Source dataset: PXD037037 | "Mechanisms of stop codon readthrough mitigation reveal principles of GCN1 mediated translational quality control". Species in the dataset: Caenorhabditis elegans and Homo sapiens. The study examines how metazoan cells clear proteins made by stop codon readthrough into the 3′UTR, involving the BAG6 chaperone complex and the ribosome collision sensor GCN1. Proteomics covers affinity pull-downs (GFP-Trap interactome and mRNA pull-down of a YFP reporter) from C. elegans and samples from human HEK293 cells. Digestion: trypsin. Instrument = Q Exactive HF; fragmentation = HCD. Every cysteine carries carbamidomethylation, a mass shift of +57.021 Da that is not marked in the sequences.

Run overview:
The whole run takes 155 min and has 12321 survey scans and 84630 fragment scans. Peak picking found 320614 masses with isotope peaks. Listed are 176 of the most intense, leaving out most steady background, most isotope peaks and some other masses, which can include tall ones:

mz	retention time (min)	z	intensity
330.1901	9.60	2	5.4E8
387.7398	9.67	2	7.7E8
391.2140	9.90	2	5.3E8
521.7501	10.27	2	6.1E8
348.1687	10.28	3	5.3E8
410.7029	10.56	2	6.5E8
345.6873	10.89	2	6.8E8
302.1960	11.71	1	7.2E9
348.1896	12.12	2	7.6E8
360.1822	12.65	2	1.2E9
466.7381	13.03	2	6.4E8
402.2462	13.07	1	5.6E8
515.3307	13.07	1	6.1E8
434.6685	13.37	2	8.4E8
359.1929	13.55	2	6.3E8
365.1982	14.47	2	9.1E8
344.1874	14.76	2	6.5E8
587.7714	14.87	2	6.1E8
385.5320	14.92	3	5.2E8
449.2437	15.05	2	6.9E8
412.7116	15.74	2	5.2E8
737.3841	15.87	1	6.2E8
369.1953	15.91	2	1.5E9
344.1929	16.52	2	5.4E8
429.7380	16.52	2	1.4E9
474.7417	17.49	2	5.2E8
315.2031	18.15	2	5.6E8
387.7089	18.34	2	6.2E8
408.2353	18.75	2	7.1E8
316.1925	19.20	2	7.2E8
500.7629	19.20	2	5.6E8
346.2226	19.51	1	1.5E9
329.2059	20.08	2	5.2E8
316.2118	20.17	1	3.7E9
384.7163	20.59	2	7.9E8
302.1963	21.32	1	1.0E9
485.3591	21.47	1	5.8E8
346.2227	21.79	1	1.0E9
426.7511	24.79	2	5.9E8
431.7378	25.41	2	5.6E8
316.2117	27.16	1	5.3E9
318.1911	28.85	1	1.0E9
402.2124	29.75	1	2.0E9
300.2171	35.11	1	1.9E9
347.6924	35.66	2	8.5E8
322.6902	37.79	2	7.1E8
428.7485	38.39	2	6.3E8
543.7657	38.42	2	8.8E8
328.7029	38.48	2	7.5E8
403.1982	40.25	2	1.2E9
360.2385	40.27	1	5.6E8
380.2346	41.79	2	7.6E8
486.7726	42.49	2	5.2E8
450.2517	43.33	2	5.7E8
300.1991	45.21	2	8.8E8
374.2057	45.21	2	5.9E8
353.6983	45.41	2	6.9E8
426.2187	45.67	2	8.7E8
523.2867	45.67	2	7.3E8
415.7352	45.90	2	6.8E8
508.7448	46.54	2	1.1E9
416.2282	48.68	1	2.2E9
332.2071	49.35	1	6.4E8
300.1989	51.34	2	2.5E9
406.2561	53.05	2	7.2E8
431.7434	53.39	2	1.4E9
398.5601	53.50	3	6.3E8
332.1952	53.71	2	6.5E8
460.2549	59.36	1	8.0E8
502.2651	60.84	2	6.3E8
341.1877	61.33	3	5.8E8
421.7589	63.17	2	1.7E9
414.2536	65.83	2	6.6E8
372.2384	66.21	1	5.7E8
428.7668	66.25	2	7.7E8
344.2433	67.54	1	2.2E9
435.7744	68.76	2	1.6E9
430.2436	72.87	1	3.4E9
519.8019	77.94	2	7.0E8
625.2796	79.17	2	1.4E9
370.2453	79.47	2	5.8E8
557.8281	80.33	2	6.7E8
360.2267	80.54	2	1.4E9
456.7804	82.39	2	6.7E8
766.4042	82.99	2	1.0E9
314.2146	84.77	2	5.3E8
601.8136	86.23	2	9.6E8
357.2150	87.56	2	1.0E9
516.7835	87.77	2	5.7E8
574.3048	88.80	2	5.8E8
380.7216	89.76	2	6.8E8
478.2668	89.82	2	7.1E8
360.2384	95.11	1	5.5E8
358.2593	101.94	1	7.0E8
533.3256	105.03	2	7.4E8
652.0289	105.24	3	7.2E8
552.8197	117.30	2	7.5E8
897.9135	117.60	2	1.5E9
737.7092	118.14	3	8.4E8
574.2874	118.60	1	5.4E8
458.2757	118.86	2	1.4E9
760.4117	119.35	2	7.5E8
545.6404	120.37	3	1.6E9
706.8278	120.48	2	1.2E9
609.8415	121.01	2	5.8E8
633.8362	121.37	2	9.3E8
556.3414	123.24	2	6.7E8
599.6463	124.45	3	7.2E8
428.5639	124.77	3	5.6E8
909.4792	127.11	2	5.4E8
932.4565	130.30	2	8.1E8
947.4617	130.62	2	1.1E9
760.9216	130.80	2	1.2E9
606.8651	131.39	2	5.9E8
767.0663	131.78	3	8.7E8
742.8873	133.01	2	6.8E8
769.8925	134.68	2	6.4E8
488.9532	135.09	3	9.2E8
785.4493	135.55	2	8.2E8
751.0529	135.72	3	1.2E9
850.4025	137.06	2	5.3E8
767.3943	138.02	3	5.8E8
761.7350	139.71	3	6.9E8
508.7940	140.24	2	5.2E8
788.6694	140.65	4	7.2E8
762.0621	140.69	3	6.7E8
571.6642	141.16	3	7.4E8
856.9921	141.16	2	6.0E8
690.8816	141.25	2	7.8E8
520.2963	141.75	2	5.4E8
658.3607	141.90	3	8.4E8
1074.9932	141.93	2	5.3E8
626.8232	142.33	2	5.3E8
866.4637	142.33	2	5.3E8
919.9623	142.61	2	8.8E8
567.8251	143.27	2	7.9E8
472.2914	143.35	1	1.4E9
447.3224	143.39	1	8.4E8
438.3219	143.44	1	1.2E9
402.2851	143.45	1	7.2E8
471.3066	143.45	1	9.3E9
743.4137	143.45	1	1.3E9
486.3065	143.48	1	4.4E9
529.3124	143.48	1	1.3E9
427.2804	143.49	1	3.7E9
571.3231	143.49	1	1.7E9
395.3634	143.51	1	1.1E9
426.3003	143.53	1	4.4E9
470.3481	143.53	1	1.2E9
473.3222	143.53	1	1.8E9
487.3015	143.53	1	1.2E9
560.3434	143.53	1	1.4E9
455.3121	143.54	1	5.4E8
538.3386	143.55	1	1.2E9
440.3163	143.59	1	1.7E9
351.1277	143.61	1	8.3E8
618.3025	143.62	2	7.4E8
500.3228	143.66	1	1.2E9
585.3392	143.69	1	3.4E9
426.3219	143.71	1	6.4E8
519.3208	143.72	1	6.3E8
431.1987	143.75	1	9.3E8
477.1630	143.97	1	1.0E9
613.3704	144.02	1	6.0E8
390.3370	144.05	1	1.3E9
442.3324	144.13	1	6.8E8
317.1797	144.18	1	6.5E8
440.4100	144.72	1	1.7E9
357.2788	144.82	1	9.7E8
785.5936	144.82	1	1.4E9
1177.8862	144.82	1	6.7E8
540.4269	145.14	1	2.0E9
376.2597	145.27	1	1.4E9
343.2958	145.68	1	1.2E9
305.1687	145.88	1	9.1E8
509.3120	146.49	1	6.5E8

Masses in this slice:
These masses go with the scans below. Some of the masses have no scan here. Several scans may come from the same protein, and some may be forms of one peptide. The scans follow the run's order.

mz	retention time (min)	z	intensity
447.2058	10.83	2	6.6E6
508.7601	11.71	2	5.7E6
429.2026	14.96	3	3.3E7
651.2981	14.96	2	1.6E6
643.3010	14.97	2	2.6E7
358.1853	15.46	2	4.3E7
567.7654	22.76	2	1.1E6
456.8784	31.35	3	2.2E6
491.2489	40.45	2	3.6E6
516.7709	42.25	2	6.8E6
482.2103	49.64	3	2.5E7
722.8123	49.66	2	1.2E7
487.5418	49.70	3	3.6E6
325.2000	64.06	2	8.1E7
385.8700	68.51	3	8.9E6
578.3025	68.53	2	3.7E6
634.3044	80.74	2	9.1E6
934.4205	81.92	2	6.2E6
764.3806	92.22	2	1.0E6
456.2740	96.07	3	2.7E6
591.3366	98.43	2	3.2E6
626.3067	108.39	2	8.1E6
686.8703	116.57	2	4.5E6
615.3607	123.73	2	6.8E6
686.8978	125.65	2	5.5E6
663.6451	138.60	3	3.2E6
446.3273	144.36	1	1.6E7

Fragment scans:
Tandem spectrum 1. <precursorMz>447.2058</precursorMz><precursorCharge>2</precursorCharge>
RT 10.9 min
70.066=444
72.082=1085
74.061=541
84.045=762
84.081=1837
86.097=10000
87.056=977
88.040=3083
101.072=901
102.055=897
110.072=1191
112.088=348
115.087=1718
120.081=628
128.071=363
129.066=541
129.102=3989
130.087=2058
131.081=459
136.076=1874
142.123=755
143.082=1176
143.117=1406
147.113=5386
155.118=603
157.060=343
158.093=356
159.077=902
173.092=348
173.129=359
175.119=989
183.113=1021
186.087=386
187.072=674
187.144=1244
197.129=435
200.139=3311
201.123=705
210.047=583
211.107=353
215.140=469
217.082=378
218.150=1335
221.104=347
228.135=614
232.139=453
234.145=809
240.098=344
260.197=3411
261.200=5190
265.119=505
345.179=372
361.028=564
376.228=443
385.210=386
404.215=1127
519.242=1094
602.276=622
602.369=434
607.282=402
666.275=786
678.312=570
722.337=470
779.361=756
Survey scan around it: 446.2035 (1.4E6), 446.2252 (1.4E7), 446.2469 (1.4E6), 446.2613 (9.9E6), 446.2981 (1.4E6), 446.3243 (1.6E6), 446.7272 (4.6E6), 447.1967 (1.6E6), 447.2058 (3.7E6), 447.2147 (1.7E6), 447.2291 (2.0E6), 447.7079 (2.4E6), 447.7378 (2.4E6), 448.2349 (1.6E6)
Peak annotations: -
Peptide matches: no confident match

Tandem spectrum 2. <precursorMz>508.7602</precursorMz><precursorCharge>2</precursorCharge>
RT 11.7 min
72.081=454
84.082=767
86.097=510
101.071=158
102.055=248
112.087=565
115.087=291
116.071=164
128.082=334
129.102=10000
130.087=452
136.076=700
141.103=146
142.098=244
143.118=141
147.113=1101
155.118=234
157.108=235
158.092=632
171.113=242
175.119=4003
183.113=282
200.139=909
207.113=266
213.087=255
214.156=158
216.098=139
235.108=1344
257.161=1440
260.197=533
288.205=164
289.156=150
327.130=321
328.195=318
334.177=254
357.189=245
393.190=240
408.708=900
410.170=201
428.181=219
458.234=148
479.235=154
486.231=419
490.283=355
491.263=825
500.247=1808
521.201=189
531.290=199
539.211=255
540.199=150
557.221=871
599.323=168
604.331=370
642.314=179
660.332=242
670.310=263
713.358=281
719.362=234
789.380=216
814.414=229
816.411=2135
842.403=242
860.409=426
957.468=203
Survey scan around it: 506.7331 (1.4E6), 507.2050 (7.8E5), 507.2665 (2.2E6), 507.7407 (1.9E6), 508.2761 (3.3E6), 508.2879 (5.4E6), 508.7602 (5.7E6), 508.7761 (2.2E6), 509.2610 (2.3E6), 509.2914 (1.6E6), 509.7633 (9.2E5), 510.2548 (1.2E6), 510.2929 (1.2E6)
Peak annotations:
| m/z | ion |
|---|---|
| 175.119 | y1 |
| 531.290 | y4 |
| 660.332 | y5 |
| 789.380 | y6 |
| 860.409 | y7 |
| 357.189 | b3 |
| 486.231 | b4 |
| 713.358 | b6 |
| 842.403 | b7 |
| 157.108 | y1-H2O |
| 158.092 | y1-NH3 |
| 235.108 | b4-NH3^2+ |
| 458.234 | a4 |
| 500.247 | parent-NH3^2+ |
| 86.097 | immonium L/I |
| 102.055 | immonium E |
| 112.087 | immonium R-NH3 |
Peptide matches:
  RAEELNER 99%
Source protein: GOLD domain-containing protein (tmed-3, O44738)

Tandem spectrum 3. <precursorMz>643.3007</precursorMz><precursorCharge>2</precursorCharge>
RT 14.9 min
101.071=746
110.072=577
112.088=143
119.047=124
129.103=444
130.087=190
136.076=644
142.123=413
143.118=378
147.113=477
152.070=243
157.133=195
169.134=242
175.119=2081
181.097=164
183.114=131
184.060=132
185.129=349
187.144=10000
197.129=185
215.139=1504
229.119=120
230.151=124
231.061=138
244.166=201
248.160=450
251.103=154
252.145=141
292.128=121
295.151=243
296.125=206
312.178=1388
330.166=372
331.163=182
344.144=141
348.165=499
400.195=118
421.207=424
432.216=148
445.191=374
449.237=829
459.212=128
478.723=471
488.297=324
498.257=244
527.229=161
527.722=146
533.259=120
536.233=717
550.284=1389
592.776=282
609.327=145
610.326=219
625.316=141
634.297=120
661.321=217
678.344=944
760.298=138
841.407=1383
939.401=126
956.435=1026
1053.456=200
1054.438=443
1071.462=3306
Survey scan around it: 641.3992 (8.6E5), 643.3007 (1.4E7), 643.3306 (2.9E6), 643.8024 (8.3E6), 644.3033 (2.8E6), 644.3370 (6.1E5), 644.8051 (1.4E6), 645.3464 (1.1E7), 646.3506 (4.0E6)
Peak annotations:
| m/z | ion |
|---|---|
| 175.119 | y1 |
| 312.178 | y2 |
| 449.237 | y3 |
| 550.284 | y4 |
| 678.344 | y5 |
| 841.407 | y6 |
| 421.207 | y6^2+ |
| 956.435 | y7 |
| 478.723 | y7^2+ |
| 1071.462 | y8 |
| 536.233 | y8^2+ |
| 592.776 | y9^2+ |
| 215.139 | b2 |
| 330.166 | b3 |
| 445.191 | b4 |
| 295.151 | y2-NH3 |
| 533.259 | y4-NH3 |
| 661.321 | y5-NH3 |
| 331.163 | y5-NH3^2+ |
| 939.401 | y7-NH3 |
| 1053.456 | y8-H2O |
| 1054.438 | y8-NH3 |
| 527.229 | y8-H2O^2+ |
| 527.722 | y8-NH3^2+ |
| 197.129 | b2-H2O |
| 187.144 | a2 |
| 634.297 | parent-H2O^2+ |
| 229.119 | internal-ID |
| 231.061 | internal-DD |
| 292.128 | internal-YQ |
| 344.144 | internal-IDD |
| 101.071 | immonium Q |
| 110.072 | immonium H |
| 112.088 | immonium R-NH3 |
| 136.076 | immonium Y |
Peptide matches:
  TIDDYQTHHR 99%
Source protein: GOLD domain-containing protein (tmed-3, O44738)

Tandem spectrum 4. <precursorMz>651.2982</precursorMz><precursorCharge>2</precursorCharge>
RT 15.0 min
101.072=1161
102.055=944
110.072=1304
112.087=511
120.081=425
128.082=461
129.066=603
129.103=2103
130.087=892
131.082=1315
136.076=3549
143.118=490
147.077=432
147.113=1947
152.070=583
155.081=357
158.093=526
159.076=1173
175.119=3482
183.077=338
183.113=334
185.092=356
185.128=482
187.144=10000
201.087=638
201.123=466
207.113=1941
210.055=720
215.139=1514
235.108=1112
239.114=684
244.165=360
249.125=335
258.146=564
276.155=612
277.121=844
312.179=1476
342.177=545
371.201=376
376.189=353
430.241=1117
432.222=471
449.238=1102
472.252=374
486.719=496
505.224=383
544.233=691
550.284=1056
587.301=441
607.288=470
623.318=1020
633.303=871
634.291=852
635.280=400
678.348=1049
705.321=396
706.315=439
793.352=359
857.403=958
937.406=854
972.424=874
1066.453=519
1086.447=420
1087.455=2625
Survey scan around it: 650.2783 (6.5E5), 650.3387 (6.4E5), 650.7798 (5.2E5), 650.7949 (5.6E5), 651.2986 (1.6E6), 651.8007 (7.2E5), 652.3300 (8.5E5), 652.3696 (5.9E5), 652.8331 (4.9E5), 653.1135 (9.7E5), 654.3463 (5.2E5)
Peak annotations: -
Peptide matches: unassigned

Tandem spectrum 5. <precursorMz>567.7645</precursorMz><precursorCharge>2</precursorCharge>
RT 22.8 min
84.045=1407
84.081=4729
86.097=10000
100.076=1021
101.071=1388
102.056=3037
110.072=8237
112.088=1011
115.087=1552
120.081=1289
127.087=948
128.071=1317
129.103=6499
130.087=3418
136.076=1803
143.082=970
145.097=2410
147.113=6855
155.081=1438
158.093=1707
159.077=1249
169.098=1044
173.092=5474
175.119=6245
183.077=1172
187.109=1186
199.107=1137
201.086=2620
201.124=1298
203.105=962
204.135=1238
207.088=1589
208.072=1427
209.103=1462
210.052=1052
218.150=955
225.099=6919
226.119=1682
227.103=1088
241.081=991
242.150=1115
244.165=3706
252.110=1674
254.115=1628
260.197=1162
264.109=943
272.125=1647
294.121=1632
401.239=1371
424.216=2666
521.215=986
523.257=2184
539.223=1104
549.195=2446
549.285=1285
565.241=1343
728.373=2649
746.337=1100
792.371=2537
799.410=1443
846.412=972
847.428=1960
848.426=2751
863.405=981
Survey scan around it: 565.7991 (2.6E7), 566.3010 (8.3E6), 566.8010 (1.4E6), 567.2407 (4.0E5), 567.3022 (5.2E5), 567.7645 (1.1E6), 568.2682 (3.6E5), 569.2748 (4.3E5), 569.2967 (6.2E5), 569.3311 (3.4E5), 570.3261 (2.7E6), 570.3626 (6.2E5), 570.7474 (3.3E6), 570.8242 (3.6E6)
Peak annotations:
| m/z | ion |
|---|---|
| 175.119 | y1 |
| 565.241 | y4 |
| 792.371 | y7 |
| 863.405 | y8 |
| 201.086 | b2 |
| 272.125 | b3 |
| 158.093 | y1-NH3 |
| 728.373 | y7-CH4SO |
| 799.410 | y8-CH4SO |
| 183.077 | b2-H2O |
| 254.115 | b3-H2O |
| 102.056 | a1 |
| 173.092 | a2 |
| 84.045 | immonium E-H2O |
| 86.097 | immonium L/I |
| 112.088 | immonium R-NH3 |
Peptide matches:
  EAAAGGIM[Oxidation]NER 99%
Source protein: HECT-type E3 ubiquitin transferase (eel-1, U4PBY0)

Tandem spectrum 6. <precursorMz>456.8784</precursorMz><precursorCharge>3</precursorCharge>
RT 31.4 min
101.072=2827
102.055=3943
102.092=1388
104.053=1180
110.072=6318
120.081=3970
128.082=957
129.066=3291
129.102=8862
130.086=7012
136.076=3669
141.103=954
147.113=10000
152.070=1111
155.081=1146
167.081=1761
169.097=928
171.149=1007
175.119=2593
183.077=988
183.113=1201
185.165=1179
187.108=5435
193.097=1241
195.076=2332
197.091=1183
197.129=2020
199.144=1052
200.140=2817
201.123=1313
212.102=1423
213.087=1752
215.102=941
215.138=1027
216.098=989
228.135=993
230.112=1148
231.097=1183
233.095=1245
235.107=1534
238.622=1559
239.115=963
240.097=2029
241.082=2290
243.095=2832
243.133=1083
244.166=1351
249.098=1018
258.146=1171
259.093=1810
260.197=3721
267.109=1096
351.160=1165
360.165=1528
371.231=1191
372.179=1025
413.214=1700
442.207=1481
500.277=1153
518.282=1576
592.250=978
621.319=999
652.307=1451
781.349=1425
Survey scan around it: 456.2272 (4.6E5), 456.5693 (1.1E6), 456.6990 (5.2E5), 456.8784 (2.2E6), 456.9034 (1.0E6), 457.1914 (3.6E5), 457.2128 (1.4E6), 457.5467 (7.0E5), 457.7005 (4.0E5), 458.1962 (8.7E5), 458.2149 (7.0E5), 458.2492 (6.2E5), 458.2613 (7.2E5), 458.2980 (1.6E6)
Peak annotations:
| m/z | ion |
|---|---|
| 147.113 | y1 |
| 413.214 | y3 |
| 442.207 | y7^2+ |
| 259.093 | b2 |
| 129.102 | y1-H2O |
| 130.086 | y1-NH3 |
| 258.146 | y2-H2O |
| 241.082 | b2-H2O |
| 102.055 | a1 |
| 231.097 | a2 |
| 110.072 | immonium H |
| 120.081 | immonium F |
Peptide matches:
  EENIDFAHHEK 99%
Source protein: SSD domain-containing protein (ptr-4, Q95YD0)

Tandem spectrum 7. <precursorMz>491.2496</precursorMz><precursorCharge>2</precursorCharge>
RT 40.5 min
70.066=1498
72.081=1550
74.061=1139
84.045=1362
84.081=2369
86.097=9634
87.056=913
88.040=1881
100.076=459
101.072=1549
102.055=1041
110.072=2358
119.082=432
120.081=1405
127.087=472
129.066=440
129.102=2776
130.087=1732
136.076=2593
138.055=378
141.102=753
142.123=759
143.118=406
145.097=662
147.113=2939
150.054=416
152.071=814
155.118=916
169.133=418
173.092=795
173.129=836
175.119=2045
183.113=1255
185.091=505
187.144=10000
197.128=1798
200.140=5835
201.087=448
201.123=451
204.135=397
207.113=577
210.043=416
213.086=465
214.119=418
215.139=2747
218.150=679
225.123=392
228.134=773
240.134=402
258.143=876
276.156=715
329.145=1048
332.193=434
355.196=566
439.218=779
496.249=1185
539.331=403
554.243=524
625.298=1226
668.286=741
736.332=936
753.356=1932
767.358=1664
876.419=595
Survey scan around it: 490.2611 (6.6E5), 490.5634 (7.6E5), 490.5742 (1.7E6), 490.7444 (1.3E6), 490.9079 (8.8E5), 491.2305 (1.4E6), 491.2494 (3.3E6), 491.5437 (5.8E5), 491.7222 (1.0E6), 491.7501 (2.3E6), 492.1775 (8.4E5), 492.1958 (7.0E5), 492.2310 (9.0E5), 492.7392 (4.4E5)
Peak annotations:
| m/z | ion |
|---|---|
| 147.113 | y1 |
| 276.156 | y2 |
| 439.218 | y3 |
| 554.243 | y4 |
| 668.286 | y5 |
| 767.358 | y6 |
| 215.139 | b2 |
| 129.102 | y1-H2O |
| 130.087 | y1-NH3 |
| 258.143 | y2-H2O |
| 197.128 | b2-H2O |
| 74.061 | a1 |
| 187.144 | a2 |
| 214.119 | internal-VN |
| 329.145 | internal-VND |
| 72.081 | immonium V |
| 84.045 | immonium E-H2O |
| 84.081 | immonium K-NH3 |
| 86.097 | immonium L/I |
| 87.056 | immonium N |
| 88.040 | immonium D |
| 102.055 | immonium E |
| 136.076 | immonium Y |
Peptide matches:
  TIVNDYEK 99%
Source protein: Large ribosomal subunit protein bL19m (mrpl-19, Q95Y83)

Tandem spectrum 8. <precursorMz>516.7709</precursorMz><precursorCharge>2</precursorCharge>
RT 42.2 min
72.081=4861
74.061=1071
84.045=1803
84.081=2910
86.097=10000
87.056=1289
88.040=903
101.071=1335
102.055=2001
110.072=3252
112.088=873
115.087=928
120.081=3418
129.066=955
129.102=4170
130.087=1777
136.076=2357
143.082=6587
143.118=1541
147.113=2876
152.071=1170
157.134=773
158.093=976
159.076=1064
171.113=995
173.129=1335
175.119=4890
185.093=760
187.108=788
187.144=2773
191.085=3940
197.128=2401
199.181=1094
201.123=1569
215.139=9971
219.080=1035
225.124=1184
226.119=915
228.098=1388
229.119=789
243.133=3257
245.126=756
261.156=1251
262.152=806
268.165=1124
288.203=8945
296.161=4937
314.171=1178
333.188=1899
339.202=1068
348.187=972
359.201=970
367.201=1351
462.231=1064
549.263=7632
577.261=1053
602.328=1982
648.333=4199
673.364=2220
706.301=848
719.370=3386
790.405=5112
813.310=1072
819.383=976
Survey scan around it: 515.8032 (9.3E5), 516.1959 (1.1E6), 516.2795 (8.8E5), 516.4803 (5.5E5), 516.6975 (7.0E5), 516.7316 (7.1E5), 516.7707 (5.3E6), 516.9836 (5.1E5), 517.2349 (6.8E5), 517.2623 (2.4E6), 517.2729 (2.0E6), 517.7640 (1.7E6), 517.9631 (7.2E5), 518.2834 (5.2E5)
Peak annotations:
| m/z | ion |
|---|---|
| 175.119 | y1 |
| 262.152 | y2 |
| 333.188 | y3 |
| 462.231 | y4 |
| 549.263 | y5 |
| 648.333 | y6 |
| 719.370 | y7 |
| 790.405 | y8 |
| 243.133 | b2 |
| 314.171 | b3 |
| 158.093 | y1-NH3 |
| 245.126 | y2-NH3 |
| 225.124 | b2-H2O |
| 296.161 | b3-H2O |
| 367.201 | b4-H2O |
| 102.055 | a1 |
| 215.139 | a2 |
| 115.087 | internal-AA-CO |
| 143.082 | internal-AA |
| 143.118 | internal-AV-CO |
| 159.076 | internal-AS |
| 171.113 | internal-AV |
| 187.108 | internal-VS |
| 72.081 | immonium V |
| 84.045 | immonium E-H2O |
| 86.097 | immonium L/I |
| 112.088 | immonium R-NH3 |
Peptide matches:
  ELAAVSEASR 99%
Source protein: Innexin-5 (inx-5, Q23027)

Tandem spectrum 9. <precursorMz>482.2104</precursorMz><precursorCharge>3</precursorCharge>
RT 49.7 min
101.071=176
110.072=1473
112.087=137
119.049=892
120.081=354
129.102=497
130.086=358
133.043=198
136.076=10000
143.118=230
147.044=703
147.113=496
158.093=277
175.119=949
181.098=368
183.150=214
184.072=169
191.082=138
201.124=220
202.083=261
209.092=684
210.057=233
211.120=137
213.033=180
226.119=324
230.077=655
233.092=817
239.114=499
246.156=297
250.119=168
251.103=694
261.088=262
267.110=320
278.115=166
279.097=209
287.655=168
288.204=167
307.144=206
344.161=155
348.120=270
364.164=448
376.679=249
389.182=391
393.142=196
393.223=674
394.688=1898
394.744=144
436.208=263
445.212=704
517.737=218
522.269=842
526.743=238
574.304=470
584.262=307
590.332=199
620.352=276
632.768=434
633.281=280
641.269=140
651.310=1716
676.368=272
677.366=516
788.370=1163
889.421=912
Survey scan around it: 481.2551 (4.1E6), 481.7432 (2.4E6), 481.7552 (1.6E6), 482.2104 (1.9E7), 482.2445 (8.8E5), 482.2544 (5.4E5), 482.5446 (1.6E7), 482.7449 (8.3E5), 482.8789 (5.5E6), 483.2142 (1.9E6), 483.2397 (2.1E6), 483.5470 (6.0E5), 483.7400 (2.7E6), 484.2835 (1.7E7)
Peak annotations:
| m/z | ion |
|---|---|
| 175.119 | y1 |
| 246.156 | y2 |
| 393.223 | y3 |
| 522.269 | y4 |
| 651.310 | y5 |
| 788.370 | y6 |
| 394.688 | y6^2+ |
| 889.421 | y7 |
| 445.212 | y7^2+ |
| 526.743 | y8^2+ |
| 584.262 | y9^2+ |
| 641.269 | y10^2+ |
| 278.115 | b2 |
| 393.142 | b3 |
| 158.093 | y1-NH3 |
| 436.208 | y7-H2O^2+ |
| 517.737 | y8-H2O^2+ |
| 632.768 | y10-NH3^2+ |
| 261.088 | b2-NH3 |
| 250.119 | a2 |
| 202.083 | internal-ND-CO |
| 211.120 | internal-TH-CO |
| 230.077 | internal-ND |
| 239.114 | internal-TH |
| 251.103 | internal-DY-CO |
| 267.110 | internal-HE |
| 279.097 | internal-DY |
| 110.072 | immonium H |
| 112.087 | immonium R-NH3 |
| 120.081 | immonium F |
| 136.076 | immonium Y |
Peptide matches:
  YNDYTHEEFAR 99%
Source protein: Putative phospholipase B-like 3 (Y54F10AM.8, Q9BL07)

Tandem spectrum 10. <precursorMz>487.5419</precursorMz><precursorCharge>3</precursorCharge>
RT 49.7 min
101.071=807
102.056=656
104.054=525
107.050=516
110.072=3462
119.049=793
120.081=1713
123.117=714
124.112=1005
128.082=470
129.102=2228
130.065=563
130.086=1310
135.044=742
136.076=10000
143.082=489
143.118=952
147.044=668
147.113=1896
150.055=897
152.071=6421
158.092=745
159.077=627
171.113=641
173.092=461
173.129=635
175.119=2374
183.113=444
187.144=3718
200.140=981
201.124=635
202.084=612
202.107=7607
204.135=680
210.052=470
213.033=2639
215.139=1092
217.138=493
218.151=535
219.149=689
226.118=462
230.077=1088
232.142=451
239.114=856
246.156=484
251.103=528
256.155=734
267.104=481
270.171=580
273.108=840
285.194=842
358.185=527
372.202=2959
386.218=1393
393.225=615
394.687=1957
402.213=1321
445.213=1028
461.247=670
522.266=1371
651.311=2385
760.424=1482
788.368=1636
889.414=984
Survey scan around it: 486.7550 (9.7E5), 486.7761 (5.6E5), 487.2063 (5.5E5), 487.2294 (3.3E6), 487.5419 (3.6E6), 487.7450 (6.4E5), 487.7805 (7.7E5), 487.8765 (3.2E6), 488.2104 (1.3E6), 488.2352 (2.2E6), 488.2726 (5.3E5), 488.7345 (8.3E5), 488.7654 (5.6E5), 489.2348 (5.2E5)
Peak annotations: -
Peptide matches: unidentified

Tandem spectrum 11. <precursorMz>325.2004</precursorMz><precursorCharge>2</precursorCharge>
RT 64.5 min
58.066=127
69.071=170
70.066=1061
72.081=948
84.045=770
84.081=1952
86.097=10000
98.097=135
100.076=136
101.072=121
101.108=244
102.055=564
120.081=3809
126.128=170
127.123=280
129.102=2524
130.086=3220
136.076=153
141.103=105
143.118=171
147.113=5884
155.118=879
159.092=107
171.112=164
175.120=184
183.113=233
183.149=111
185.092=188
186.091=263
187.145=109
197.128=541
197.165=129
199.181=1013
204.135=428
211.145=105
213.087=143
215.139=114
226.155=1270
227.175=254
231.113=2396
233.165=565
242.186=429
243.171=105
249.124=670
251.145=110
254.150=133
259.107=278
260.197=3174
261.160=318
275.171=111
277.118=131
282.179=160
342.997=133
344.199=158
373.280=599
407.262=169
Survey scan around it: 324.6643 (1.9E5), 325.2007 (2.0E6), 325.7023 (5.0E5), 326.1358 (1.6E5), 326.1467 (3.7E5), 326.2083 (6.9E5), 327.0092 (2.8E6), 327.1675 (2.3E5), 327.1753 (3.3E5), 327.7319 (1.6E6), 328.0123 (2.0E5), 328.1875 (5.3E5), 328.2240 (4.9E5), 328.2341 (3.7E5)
Peak annotations: -
Peptide matches: unidentified

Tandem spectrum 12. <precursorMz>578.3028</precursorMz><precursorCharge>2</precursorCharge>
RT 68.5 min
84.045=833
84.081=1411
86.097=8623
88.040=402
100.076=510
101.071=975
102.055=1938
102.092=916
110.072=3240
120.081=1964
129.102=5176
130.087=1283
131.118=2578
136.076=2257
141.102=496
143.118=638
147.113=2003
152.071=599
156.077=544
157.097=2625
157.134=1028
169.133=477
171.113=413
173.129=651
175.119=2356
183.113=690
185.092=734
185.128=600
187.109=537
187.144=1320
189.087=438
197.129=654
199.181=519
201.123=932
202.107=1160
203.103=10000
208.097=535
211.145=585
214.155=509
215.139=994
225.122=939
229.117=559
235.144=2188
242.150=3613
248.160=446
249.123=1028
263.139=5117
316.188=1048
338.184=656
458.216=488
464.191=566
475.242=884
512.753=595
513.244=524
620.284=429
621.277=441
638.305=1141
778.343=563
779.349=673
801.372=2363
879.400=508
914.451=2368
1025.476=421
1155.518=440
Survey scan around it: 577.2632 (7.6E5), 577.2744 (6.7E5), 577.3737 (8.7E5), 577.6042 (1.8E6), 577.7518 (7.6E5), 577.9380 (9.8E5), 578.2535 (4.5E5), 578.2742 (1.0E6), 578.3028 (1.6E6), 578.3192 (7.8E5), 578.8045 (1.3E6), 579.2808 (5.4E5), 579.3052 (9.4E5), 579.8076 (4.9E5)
Peak annotations:
| m/z | ion |
|---|---|
| 175.119 | y1 |
| 338.184 | y2 |
| 475.242 | y3 |
| 638.305 | y4 |
| 801.372 | y5 |
| 914.451 | y6 |
| 242.150 | b2 |
| 458.216 | y3-NH3 |
| 621.277 | y4-NH3 |
| 1025.476 | y7-NH3 |
| 513.244 | y7-NH3^2+ |
| 225.122 | b2-NH3 |
| 214.155 | a2 |
| 464.191 | internal-YYH |
| 84.045 | immonium Q-NH3 |
| 86.097 | immonium L/I |
| 101.071 | immonium Q |
| 110.072 | immonium H |
| 136.076 | immonium Y |
Peptide matches:
  LQIYYHYR 99%
Source protein: Putative phospholipase B-like 3 (Y54F10AM.8, Q9BL07)

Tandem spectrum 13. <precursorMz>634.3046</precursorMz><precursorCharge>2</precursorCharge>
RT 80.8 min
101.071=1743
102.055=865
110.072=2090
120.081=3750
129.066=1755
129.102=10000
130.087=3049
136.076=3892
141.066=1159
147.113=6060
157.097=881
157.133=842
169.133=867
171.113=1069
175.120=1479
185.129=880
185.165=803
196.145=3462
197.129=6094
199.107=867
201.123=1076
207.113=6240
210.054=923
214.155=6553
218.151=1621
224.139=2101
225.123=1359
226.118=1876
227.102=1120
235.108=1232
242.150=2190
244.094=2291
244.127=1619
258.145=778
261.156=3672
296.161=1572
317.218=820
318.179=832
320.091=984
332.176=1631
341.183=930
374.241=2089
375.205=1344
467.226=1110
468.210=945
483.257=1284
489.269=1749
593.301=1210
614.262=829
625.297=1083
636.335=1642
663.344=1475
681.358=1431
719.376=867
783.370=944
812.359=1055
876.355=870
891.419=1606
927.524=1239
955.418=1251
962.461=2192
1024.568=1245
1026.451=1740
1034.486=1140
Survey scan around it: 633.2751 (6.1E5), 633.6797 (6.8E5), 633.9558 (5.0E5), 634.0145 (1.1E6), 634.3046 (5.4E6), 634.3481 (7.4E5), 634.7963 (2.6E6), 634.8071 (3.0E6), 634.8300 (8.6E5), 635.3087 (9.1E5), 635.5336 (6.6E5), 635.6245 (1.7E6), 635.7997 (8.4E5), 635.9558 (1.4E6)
Peak annotations:
| m/z | ion |
|---|---|
| 147.113 | y1 |
| 261.156 | y2 |
| 374.241 | y3 |
| 489.269 | y4 |
| 636.335 | y5 |
| 783.370 | y6 |
| 955.418 | y8 |
| 1026.451 | y9 |
| 242.150 | b2 |
| 129.102 | y1-H2O |
| 130.087 | y1-NH3 |
| 244.127 | y2-NH3 |
| 719.376 | y6-CH4SO |
| 891.419 | y8-CH4SO |
| 962.461 | y9-CH4SO |
| 224.139 | b2-H2O |
| 225.123 | b2-NH3 |
| 296.161 | b3-NH3 |
| 467.226 | b5-H2O |
| 468.210 | b5-NH3 |
| 614.262 | b6-H2O |
| 876.355 | b8-H2O |
| 101.071 | a1 |
| 214.155 | a2 |
| 625.297 | parent-H2O^2+ |
| 244.094 | internal-AGD |
| 320.091 | internal-GDM[Oxidation] |
| 120.081 | immonium F |
Peptide matches:
  QLAGDM[Oxidation]FDLNK 99%
Source protein: Putative phospholipase B-like 3 (Y54F10AM.8, Q9BL07)

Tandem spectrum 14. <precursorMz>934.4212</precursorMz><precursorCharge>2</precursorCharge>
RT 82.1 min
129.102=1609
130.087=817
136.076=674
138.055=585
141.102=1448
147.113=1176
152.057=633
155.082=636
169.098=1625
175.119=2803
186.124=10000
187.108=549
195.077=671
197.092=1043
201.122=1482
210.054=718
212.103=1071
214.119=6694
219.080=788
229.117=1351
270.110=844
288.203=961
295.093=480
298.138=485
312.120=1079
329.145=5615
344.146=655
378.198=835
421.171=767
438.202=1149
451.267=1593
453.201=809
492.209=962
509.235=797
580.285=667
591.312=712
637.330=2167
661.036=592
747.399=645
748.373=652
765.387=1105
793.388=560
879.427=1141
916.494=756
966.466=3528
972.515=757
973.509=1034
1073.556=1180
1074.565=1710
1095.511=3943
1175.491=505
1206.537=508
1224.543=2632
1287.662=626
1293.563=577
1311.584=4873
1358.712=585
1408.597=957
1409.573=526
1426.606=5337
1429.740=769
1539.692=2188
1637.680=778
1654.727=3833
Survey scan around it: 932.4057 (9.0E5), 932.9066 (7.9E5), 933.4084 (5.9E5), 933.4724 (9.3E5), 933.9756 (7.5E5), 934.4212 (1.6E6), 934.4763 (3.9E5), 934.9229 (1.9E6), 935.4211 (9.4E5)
Peak annotations:
| m/z | ion |
|---|---|
| 175.119 | y1 |
| 288.203 | y2 |
| 451.267 | y3 |
| 637.330 | y5 |
| 765.387 | y6 |
| 879.427 | y7 |
| 966.466 | y8 |
| 1095.511 | y9 |
| 1224.543 | y10 |
| 1311.584 | y11 |
| 1426.606 | y12 |
| 1539.692 | y13 |
| 1654.727 | y14 |
| 214.119 | b2 |
| 329.145 | b3 |
| 1206.537 | y10-H2O |
| 1293.563 | y11-H2O |
| 1408.597 | y12-H2O |
| 1409.573 | y12-NH3 |
| 1637.680 | y14-NH3 |
| 197.092 | b2-NH3 |
| 312.120 | b3-NH3 |
| 186.124 | a2 |
| 201.122 | internal-DL-CO |
| 229.117 | internal-DL |
| 344.146 | internal-DLD |
| 136.076 | immonium Y |
Peptide matches:
  NVDLDSEESNQGEYLR 99%
Source protein: Putative 6-phosphogluconolactonase (Y57G11C.3, O18229)

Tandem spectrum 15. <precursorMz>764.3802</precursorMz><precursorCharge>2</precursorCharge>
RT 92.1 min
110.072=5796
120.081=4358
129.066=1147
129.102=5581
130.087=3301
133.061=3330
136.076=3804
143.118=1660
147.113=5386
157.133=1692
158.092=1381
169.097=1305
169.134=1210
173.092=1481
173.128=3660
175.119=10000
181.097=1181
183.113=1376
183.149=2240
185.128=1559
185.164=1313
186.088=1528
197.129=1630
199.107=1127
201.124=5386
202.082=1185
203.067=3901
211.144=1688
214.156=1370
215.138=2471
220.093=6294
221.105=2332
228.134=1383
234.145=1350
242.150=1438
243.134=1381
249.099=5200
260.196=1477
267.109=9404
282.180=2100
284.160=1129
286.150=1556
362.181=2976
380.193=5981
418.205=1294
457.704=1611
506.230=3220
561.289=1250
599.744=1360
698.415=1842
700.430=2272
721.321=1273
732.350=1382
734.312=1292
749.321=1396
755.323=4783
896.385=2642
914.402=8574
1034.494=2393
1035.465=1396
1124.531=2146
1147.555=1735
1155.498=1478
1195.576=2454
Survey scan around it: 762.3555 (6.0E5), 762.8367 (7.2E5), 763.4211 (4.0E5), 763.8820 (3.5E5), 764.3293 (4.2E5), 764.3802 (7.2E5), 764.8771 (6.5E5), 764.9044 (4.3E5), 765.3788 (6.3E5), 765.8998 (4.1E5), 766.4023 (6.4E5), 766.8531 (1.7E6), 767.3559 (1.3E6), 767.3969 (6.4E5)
Peak annotations:
| m/z | ion |
|---|---|
| 147.113 | y1 |
| 260.196 | y2 |
| 561.289 | y5 |
| 721.321 | y6 |
| 1034.494 | y9 |
| 1147.555 | y10 |
| 267.109 | b2 |
| 380.193 | b3 |
| 129.102 | y1-H2O |
| 130.087 | y1-NH3 |
| 249.099 | b2-H2O |
| 362.181 | b3-H2O |
| 110.072 | immonium H |
Peptide matches:
  EHLIAEICGEDLK via the M+1 peak 99%
Source protein: HECT-type E3 ubiquitin transferase (eel-1, U4PBY0)

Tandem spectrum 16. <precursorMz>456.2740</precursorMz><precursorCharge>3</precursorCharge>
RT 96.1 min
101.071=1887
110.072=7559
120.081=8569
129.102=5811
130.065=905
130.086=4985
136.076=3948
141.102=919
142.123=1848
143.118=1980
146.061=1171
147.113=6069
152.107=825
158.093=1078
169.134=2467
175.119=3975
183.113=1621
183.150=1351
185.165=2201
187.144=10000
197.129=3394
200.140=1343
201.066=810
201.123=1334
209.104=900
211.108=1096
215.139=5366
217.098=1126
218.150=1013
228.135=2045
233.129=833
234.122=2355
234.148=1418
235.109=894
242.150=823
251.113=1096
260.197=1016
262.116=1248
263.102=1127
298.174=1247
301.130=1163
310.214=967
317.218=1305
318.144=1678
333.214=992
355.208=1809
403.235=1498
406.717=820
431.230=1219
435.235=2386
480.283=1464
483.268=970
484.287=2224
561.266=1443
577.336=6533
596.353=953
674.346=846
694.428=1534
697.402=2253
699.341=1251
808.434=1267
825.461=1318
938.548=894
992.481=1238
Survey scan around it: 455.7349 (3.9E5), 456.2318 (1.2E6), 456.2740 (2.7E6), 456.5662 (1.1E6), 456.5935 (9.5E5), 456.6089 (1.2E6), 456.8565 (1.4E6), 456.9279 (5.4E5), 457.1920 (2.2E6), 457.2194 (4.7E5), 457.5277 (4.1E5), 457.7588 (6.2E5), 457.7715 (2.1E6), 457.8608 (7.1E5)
Peak annotations:
| m/z | ion |
|---|---|
| 147.113 | y1 |
| 218.150 | y2 |
| 355.208 | y3 |
| 483.268 | y4 |
| 596.353 | y5 |
| 697.402 | y6 |
| 825.461 | y7 |
| 938.548 | y8 |
| 215.139 | b2 |
| 129.102 | y1-H2O |
| 130.086 | y1-NH3 |
| 200.140 | y2-H2O |
| 201.123 | y2-NH3 |
| 808.434 | y7-NH3 |
| 197.129 | b2-H2O |
| 310.214 | b3-H2O |
| 187.144 | a2 |
| 101.071 | immonium Q |
| 110.072 | immonium H |
Peptide matches:
  ITLTLQTLQHAK 99%
Source protein: Putative 6-phosphogluconolactonase (Y57G11C.3, O18229)
Further peaks fit a co-eluting peptide: INFDYHPYGIK, charge 3, m/z 456.23; its peaks: b2 228.135, y2 260.197, y3 317.218, y4 480.283, y5 577.336, y8 992.481

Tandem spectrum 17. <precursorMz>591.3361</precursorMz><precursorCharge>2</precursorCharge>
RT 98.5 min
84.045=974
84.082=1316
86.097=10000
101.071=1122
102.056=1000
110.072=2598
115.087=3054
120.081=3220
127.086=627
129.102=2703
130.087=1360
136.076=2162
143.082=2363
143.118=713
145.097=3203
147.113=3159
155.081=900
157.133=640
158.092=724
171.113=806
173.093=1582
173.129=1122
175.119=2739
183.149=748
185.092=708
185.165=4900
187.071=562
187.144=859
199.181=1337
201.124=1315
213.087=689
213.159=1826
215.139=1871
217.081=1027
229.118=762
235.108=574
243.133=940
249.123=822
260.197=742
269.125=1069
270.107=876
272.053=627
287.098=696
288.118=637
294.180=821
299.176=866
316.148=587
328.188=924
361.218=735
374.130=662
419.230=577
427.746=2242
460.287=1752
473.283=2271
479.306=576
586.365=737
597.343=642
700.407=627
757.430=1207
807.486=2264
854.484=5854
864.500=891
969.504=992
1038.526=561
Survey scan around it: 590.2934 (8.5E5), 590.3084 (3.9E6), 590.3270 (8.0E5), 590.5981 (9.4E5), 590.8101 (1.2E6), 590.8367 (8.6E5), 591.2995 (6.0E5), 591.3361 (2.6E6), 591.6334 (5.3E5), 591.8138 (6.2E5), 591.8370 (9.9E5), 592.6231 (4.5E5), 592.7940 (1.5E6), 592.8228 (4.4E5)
Peak annotations:
| m/z | ion |
|---|---|
| 175.119 | y1 |
| 473.283 | y5 |
| 586.365 | y6 |
| 700.407 | y7 |
| 757.430 | y8 |
| 854.484 | y9 |
| 427.746 | y9^2+ |
| 969.504 | y10 |
| 213.159 | b2 |
| 328.188 | b3 |
| 158.092 | y1-NH3 |
| 419.230 | y9-NH3^2+ |
| 185.165 | a2 |
| 269.125 | internal-PGN |
| 270.107 | internal-DPG |
| 86.097 | immonium L/I |
Peptide matches:
  VLDPGNLGAIGR 99%
Source protein: rRNA methyltransferase 1, mitochondrial (CELE_Y45F3A.9, Q9XWY8)

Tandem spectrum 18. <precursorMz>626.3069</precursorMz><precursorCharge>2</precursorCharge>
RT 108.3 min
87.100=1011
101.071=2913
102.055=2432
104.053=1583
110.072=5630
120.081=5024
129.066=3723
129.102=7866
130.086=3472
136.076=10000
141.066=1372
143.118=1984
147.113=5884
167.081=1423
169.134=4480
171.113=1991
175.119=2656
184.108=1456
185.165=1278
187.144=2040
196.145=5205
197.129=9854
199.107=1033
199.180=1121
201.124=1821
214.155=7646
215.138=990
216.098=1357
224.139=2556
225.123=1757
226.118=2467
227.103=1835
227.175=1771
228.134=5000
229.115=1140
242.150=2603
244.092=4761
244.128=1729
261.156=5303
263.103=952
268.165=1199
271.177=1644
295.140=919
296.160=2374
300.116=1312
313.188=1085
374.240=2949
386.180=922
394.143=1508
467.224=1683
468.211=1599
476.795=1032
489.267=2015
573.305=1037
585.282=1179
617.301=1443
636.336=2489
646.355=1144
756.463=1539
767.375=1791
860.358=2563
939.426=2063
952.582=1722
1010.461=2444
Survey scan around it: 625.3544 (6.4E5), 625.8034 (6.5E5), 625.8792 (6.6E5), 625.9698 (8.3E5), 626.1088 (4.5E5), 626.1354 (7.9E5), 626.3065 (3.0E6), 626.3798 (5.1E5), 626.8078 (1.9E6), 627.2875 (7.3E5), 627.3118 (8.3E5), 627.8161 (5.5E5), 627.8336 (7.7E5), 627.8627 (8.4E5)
Compared with scan 13, the neutral mass is about 16.00 Da lighter. Shared peaks include that scan's b2, y1, y2, y3, y4 and y5. Moved by the same mass: scan 13's y6 to 767.375, y8 to 939.426, y9 to 1010.461.
Peak annotations:
| m/z | ion |
|---|---|
| 147.113 | y1 |
| 261.156 | y2 |
| 374.240 | y3 |
| 489.267 | y4 |
| 636.336 | y5 |
| 767.375 | y6 |
| 939.426 | y8 |
| 1010.461 | y9 |
| 242.150 | b2 |
| 313.188 | b3 |
| 129.102 | y1-H2O |
| 130.086 | y1-NH3 |
| 244.128 | y2-NH3 |
| 224.139 | b2-H2O |
| 225.123 | b2-NH3 |
| 296.160 | b3-NH3 |
| 467.224 | b5-H2O |
| 468.211 | b5-NH3 |
| 860.358 | b8-H2O |
| 101.071 | a1 |
| 214.155 | a2 |
| 617.301 | parent-H2O^2+ |
| 244.092 | internal-AGD |
| 394.143 | internal-DMF |
| 104.053 | immonium M |
| 120.081 | immonium F |
Peptide matches:
  QLAGDMFDLNK 99%
Source protein: Putative phospholipase B-like 3 (Y54F10AM.8, Q9BL07)

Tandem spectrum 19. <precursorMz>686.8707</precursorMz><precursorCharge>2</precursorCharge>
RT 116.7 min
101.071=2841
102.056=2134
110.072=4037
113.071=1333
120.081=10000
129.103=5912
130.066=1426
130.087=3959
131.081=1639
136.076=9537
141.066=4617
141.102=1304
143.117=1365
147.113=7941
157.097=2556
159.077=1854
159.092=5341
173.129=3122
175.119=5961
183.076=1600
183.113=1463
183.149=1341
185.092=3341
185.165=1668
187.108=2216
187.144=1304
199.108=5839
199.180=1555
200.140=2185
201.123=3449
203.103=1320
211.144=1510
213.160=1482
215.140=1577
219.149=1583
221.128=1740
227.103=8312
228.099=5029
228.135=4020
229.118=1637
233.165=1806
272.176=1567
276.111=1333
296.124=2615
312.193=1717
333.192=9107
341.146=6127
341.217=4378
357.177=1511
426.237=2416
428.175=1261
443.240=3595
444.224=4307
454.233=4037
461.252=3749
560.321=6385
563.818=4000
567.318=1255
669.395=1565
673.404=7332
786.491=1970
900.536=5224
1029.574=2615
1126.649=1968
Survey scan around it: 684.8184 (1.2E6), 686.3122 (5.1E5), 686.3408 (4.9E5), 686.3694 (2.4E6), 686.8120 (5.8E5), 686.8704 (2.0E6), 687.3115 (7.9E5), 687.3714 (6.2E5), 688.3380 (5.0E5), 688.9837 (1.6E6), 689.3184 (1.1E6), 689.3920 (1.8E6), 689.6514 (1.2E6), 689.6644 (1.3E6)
Peak annotations: -
Peptide matches: unknown

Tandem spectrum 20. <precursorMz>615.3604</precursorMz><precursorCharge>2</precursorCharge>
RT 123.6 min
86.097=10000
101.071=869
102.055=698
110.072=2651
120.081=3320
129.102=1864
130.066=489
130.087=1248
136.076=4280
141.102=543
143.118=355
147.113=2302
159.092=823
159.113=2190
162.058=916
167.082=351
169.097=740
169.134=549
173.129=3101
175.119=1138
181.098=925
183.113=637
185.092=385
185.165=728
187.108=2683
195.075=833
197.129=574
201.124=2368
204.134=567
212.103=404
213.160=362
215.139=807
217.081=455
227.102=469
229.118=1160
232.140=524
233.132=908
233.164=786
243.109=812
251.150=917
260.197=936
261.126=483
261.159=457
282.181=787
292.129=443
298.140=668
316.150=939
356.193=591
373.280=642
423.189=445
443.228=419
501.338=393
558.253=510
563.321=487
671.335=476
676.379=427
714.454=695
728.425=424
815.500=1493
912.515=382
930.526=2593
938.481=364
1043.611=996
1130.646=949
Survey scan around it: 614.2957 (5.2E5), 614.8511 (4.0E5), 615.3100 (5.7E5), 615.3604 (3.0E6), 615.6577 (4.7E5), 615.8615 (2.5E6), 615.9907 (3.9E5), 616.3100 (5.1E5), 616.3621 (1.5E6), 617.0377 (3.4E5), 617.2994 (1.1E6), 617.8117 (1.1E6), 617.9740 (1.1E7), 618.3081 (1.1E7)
Peak annotations:
| m/z | ion |
|---|---|
| 147.113 | y1 |
| 260.197 | y2 |
| 373.280 | y3 |
| 501.338 | y4 |
| 714.454 | y6 |
| 815.500 | y7 |
| 930.526 | y8 |
| 1043.611 | y9 |
| 1130.646 | y10 |
| 187.108 | b2 |
| 129.102 | y1-H2O |
| 130.087 | y1-NH3 |
| 912.515 | y8-H2O |
| 169.097 | b2-H2O |
| 282.181 | b3-H2O |
| 159.113 | a2 |
| 298.140 | internal-SLD-H2O |
| 316.150 | internal-SLD |
| 356.193 | internal-NQI |
| 443.228 | internal-TVNQ |
| 86.097 | immonium L/I |
| 101.071 | immonium Q |
Peptide matches:
  VSLDTVNQILK 99%
Source protein: HECT-type E3 ubiquitin transferase (eel-1, U4PBY0)

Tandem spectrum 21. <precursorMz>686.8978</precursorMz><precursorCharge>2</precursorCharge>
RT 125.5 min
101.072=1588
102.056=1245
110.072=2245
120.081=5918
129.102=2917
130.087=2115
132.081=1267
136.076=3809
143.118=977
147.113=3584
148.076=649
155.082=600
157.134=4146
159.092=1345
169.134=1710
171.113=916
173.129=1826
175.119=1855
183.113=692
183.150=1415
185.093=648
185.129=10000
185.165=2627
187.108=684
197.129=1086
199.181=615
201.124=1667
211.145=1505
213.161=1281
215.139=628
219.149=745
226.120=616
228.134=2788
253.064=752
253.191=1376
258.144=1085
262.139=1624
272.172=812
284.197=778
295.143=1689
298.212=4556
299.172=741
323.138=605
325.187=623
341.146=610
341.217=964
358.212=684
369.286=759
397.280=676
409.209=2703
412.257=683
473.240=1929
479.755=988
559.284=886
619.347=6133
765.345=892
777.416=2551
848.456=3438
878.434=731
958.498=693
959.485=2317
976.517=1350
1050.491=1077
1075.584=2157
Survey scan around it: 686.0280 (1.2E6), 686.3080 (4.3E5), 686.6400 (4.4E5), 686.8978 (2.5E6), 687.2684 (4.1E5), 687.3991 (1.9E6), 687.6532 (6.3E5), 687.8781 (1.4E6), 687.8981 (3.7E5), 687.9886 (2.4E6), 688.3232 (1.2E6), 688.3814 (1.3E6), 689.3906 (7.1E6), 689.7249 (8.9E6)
Peak annotations:
| m/z | ion |
|---|---|
| 147.113 | y1 |
| 262.139 | y2 |
| 409.209 | y3 |
| 619.347 | y5 |
| 777.416 | y7 |
| 848.456 | y8 |
| 976.517 | y9 |
| 1075.584 | y10 |
| 185.129 | b2 |
| 298.212 | b3 |
| 397.280 | b4 |
| 129.102 | y1-H2O |
| 130.087 | y1-NH3 |
| 958.498 | y9-H2O |
| 959.485 | y9-NH3 |
| 479.755 | y9-H2O^2+ |
| 157.134 | a2 |
| 369.286 | a4 |
| 183.150 | internal-PL-CO |
| 185.165 | internal-IV-CO |
| 211.145 | internal-PL |
| 213.161 | internal-IV |
| 228.134 | internal-VQ |
| 284.197 | internal-AIV |
| 299.172 | internal-VQA |
| 341.217 | internal-IVQ |
| 358.212 | internal-PLF |
| 412.257 | internal-AIVQ |
| 473.240 | internal-PLFD |
| 101.072 | immonium Q |
| 120.081 | immonium F |
Peptide matches:
  IAIVQAGTPLFDK 99%
Source protein: CN hydrolase domain-containing protein (nit-1, Q23384)

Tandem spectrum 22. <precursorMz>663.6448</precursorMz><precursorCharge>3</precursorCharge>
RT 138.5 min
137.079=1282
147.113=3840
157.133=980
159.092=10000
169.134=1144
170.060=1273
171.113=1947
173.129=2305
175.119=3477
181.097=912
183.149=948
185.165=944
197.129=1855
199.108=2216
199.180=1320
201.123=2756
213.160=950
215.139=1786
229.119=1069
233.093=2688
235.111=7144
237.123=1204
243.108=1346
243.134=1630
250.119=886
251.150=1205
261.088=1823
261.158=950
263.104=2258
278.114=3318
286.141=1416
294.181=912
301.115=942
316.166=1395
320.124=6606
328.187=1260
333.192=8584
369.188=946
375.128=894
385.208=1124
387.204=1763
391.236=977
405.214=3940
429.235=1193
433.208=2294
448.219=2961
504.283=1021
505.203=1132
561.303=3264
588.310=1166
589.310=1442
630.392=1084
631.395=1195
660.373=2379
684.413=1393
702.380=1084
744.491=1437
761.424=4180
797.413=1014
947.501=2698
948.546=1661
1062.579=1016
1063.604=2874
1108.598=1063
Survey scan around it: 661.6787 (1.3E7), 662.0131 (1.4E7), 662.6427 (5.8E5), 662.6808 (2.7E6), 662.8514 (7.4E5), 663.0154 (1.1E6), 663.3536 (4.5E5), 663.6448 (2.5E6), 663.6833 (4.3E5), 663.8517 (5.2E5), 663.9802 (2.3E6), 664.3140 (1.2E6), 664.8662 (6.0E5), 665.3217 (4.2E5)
Peak annotations:
| m/z | ion |
|---|---|
| 147.113 | y1 |
| 333.192 | y2 |
| 448.219 | y3 |
| 561.303 | y4 |
| 660.373 | y5 |
| 761.424 | y6 |
| 947.501 | y7 |
| 278.114 | b2 |
| 316.166 | y2-NH3 |
| 261.088 | b2-NH3 |
| 505.203 | b5-H2O |
| 250.119 | a2 |
| 328.187 | internal-VLD |
| 387.204 | internal-WTV |
| 429.235 | internal-TVLD |
| 159.092 | immonium W |
Peptide matches:
  YNSGTYNNQWTVLDWK 99%
Source protein: Putative phospholipase B-like 3 (Y54F10AM.8, Q9BL07)

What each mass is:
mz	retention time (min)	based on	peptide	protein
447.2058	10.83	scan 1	unknown	-
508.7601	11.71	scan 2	RAEELNER	tmed-3
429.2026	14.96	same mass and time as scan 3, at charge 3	TIDDYQTHHR	tmed-3
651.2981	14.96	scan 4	unknown	-
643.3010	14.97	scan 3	TIDDYQTHHR	tmed-3
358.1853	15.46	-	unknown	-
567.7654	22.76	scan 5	EAAAGGIM[Oxidation]NER	eel-1
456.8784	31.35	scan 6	EENIDFAHHEK	ptr-4
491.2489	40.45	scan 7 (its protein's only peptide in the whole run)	TIVNDYEK	mrpl-19 (rests on one peptide)
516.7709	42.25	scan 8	ELAAVSEASR	inx-5
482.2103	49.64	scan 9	YNDYTHEEFAR	Y54F10AM.8
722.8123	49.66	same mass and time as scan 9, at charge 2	YNDYTHEEFAR	Y54F10AM.8
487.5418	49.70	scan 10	unknown	-
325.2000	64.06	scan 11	unknown	-
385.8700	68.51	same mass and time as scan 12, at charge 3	LQIYYHYR	Y54F10AM.8
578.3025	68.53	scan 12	LQIYYHYR	Y54F10AM.8
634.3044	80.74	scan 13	QLAGDM[Oxidation]FDLNK	Y54F10AM.8
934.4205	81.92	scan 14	NVDLDSEESNQGEYLR	Y57G11C.3
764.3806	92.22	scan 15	EHLIAEICGEDLK via the M+1 peak	eel-1
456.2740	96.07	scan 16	ITLTLQTLQHAK	Y57G11C.3
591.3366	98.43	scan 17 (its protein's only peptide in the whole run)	VLDPGNLGAIGR	rRNA methyltransferase 1, mitochondrial (Q9XWY8) (rests on one peptide)
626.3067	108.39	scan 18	QLAGDMFDLNK	Y54F10AM.8
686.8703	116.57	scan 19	unknown	-
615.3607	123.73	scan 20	VSLDTVNQILK	eel-1
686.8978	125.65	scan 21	IAIVQAGTPLFDK	nit-1
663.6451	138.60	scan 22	YNSGTYNNQWTVLDWK	Y54F10AM.8
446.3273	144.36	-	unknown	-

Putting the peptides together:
- Scans 2 and 3: 2 peptides of GOLD domain-containing protein (tmed-3, O44738). These scans cover residues 144-153 and 162-169 of its 203 residues.
- Scans 5, 15 and 20: 3 peptides of HECT-type E3 ubiquitin transferase (eel-1, U4PBY0). These scans cover residues 1649-1661, 2287-2297 and 2333-2343 of its 4185 residues.
- Scans 9, 12, 13, 18 and 22: 4 peptides of Putative phospholipase B-like 3 (Y54F10AM.8, Q9BL07). These scans cover residues 116-123, 202-212, 350-365 and 461-471 of its 581 residues.
- Scans 14 and 16: 2 peptides of Putative 6-phosphogluconolactonase (Y57G11C.3, O18229). These scans cover residues 87-102 and 193-204 of its 269 residues.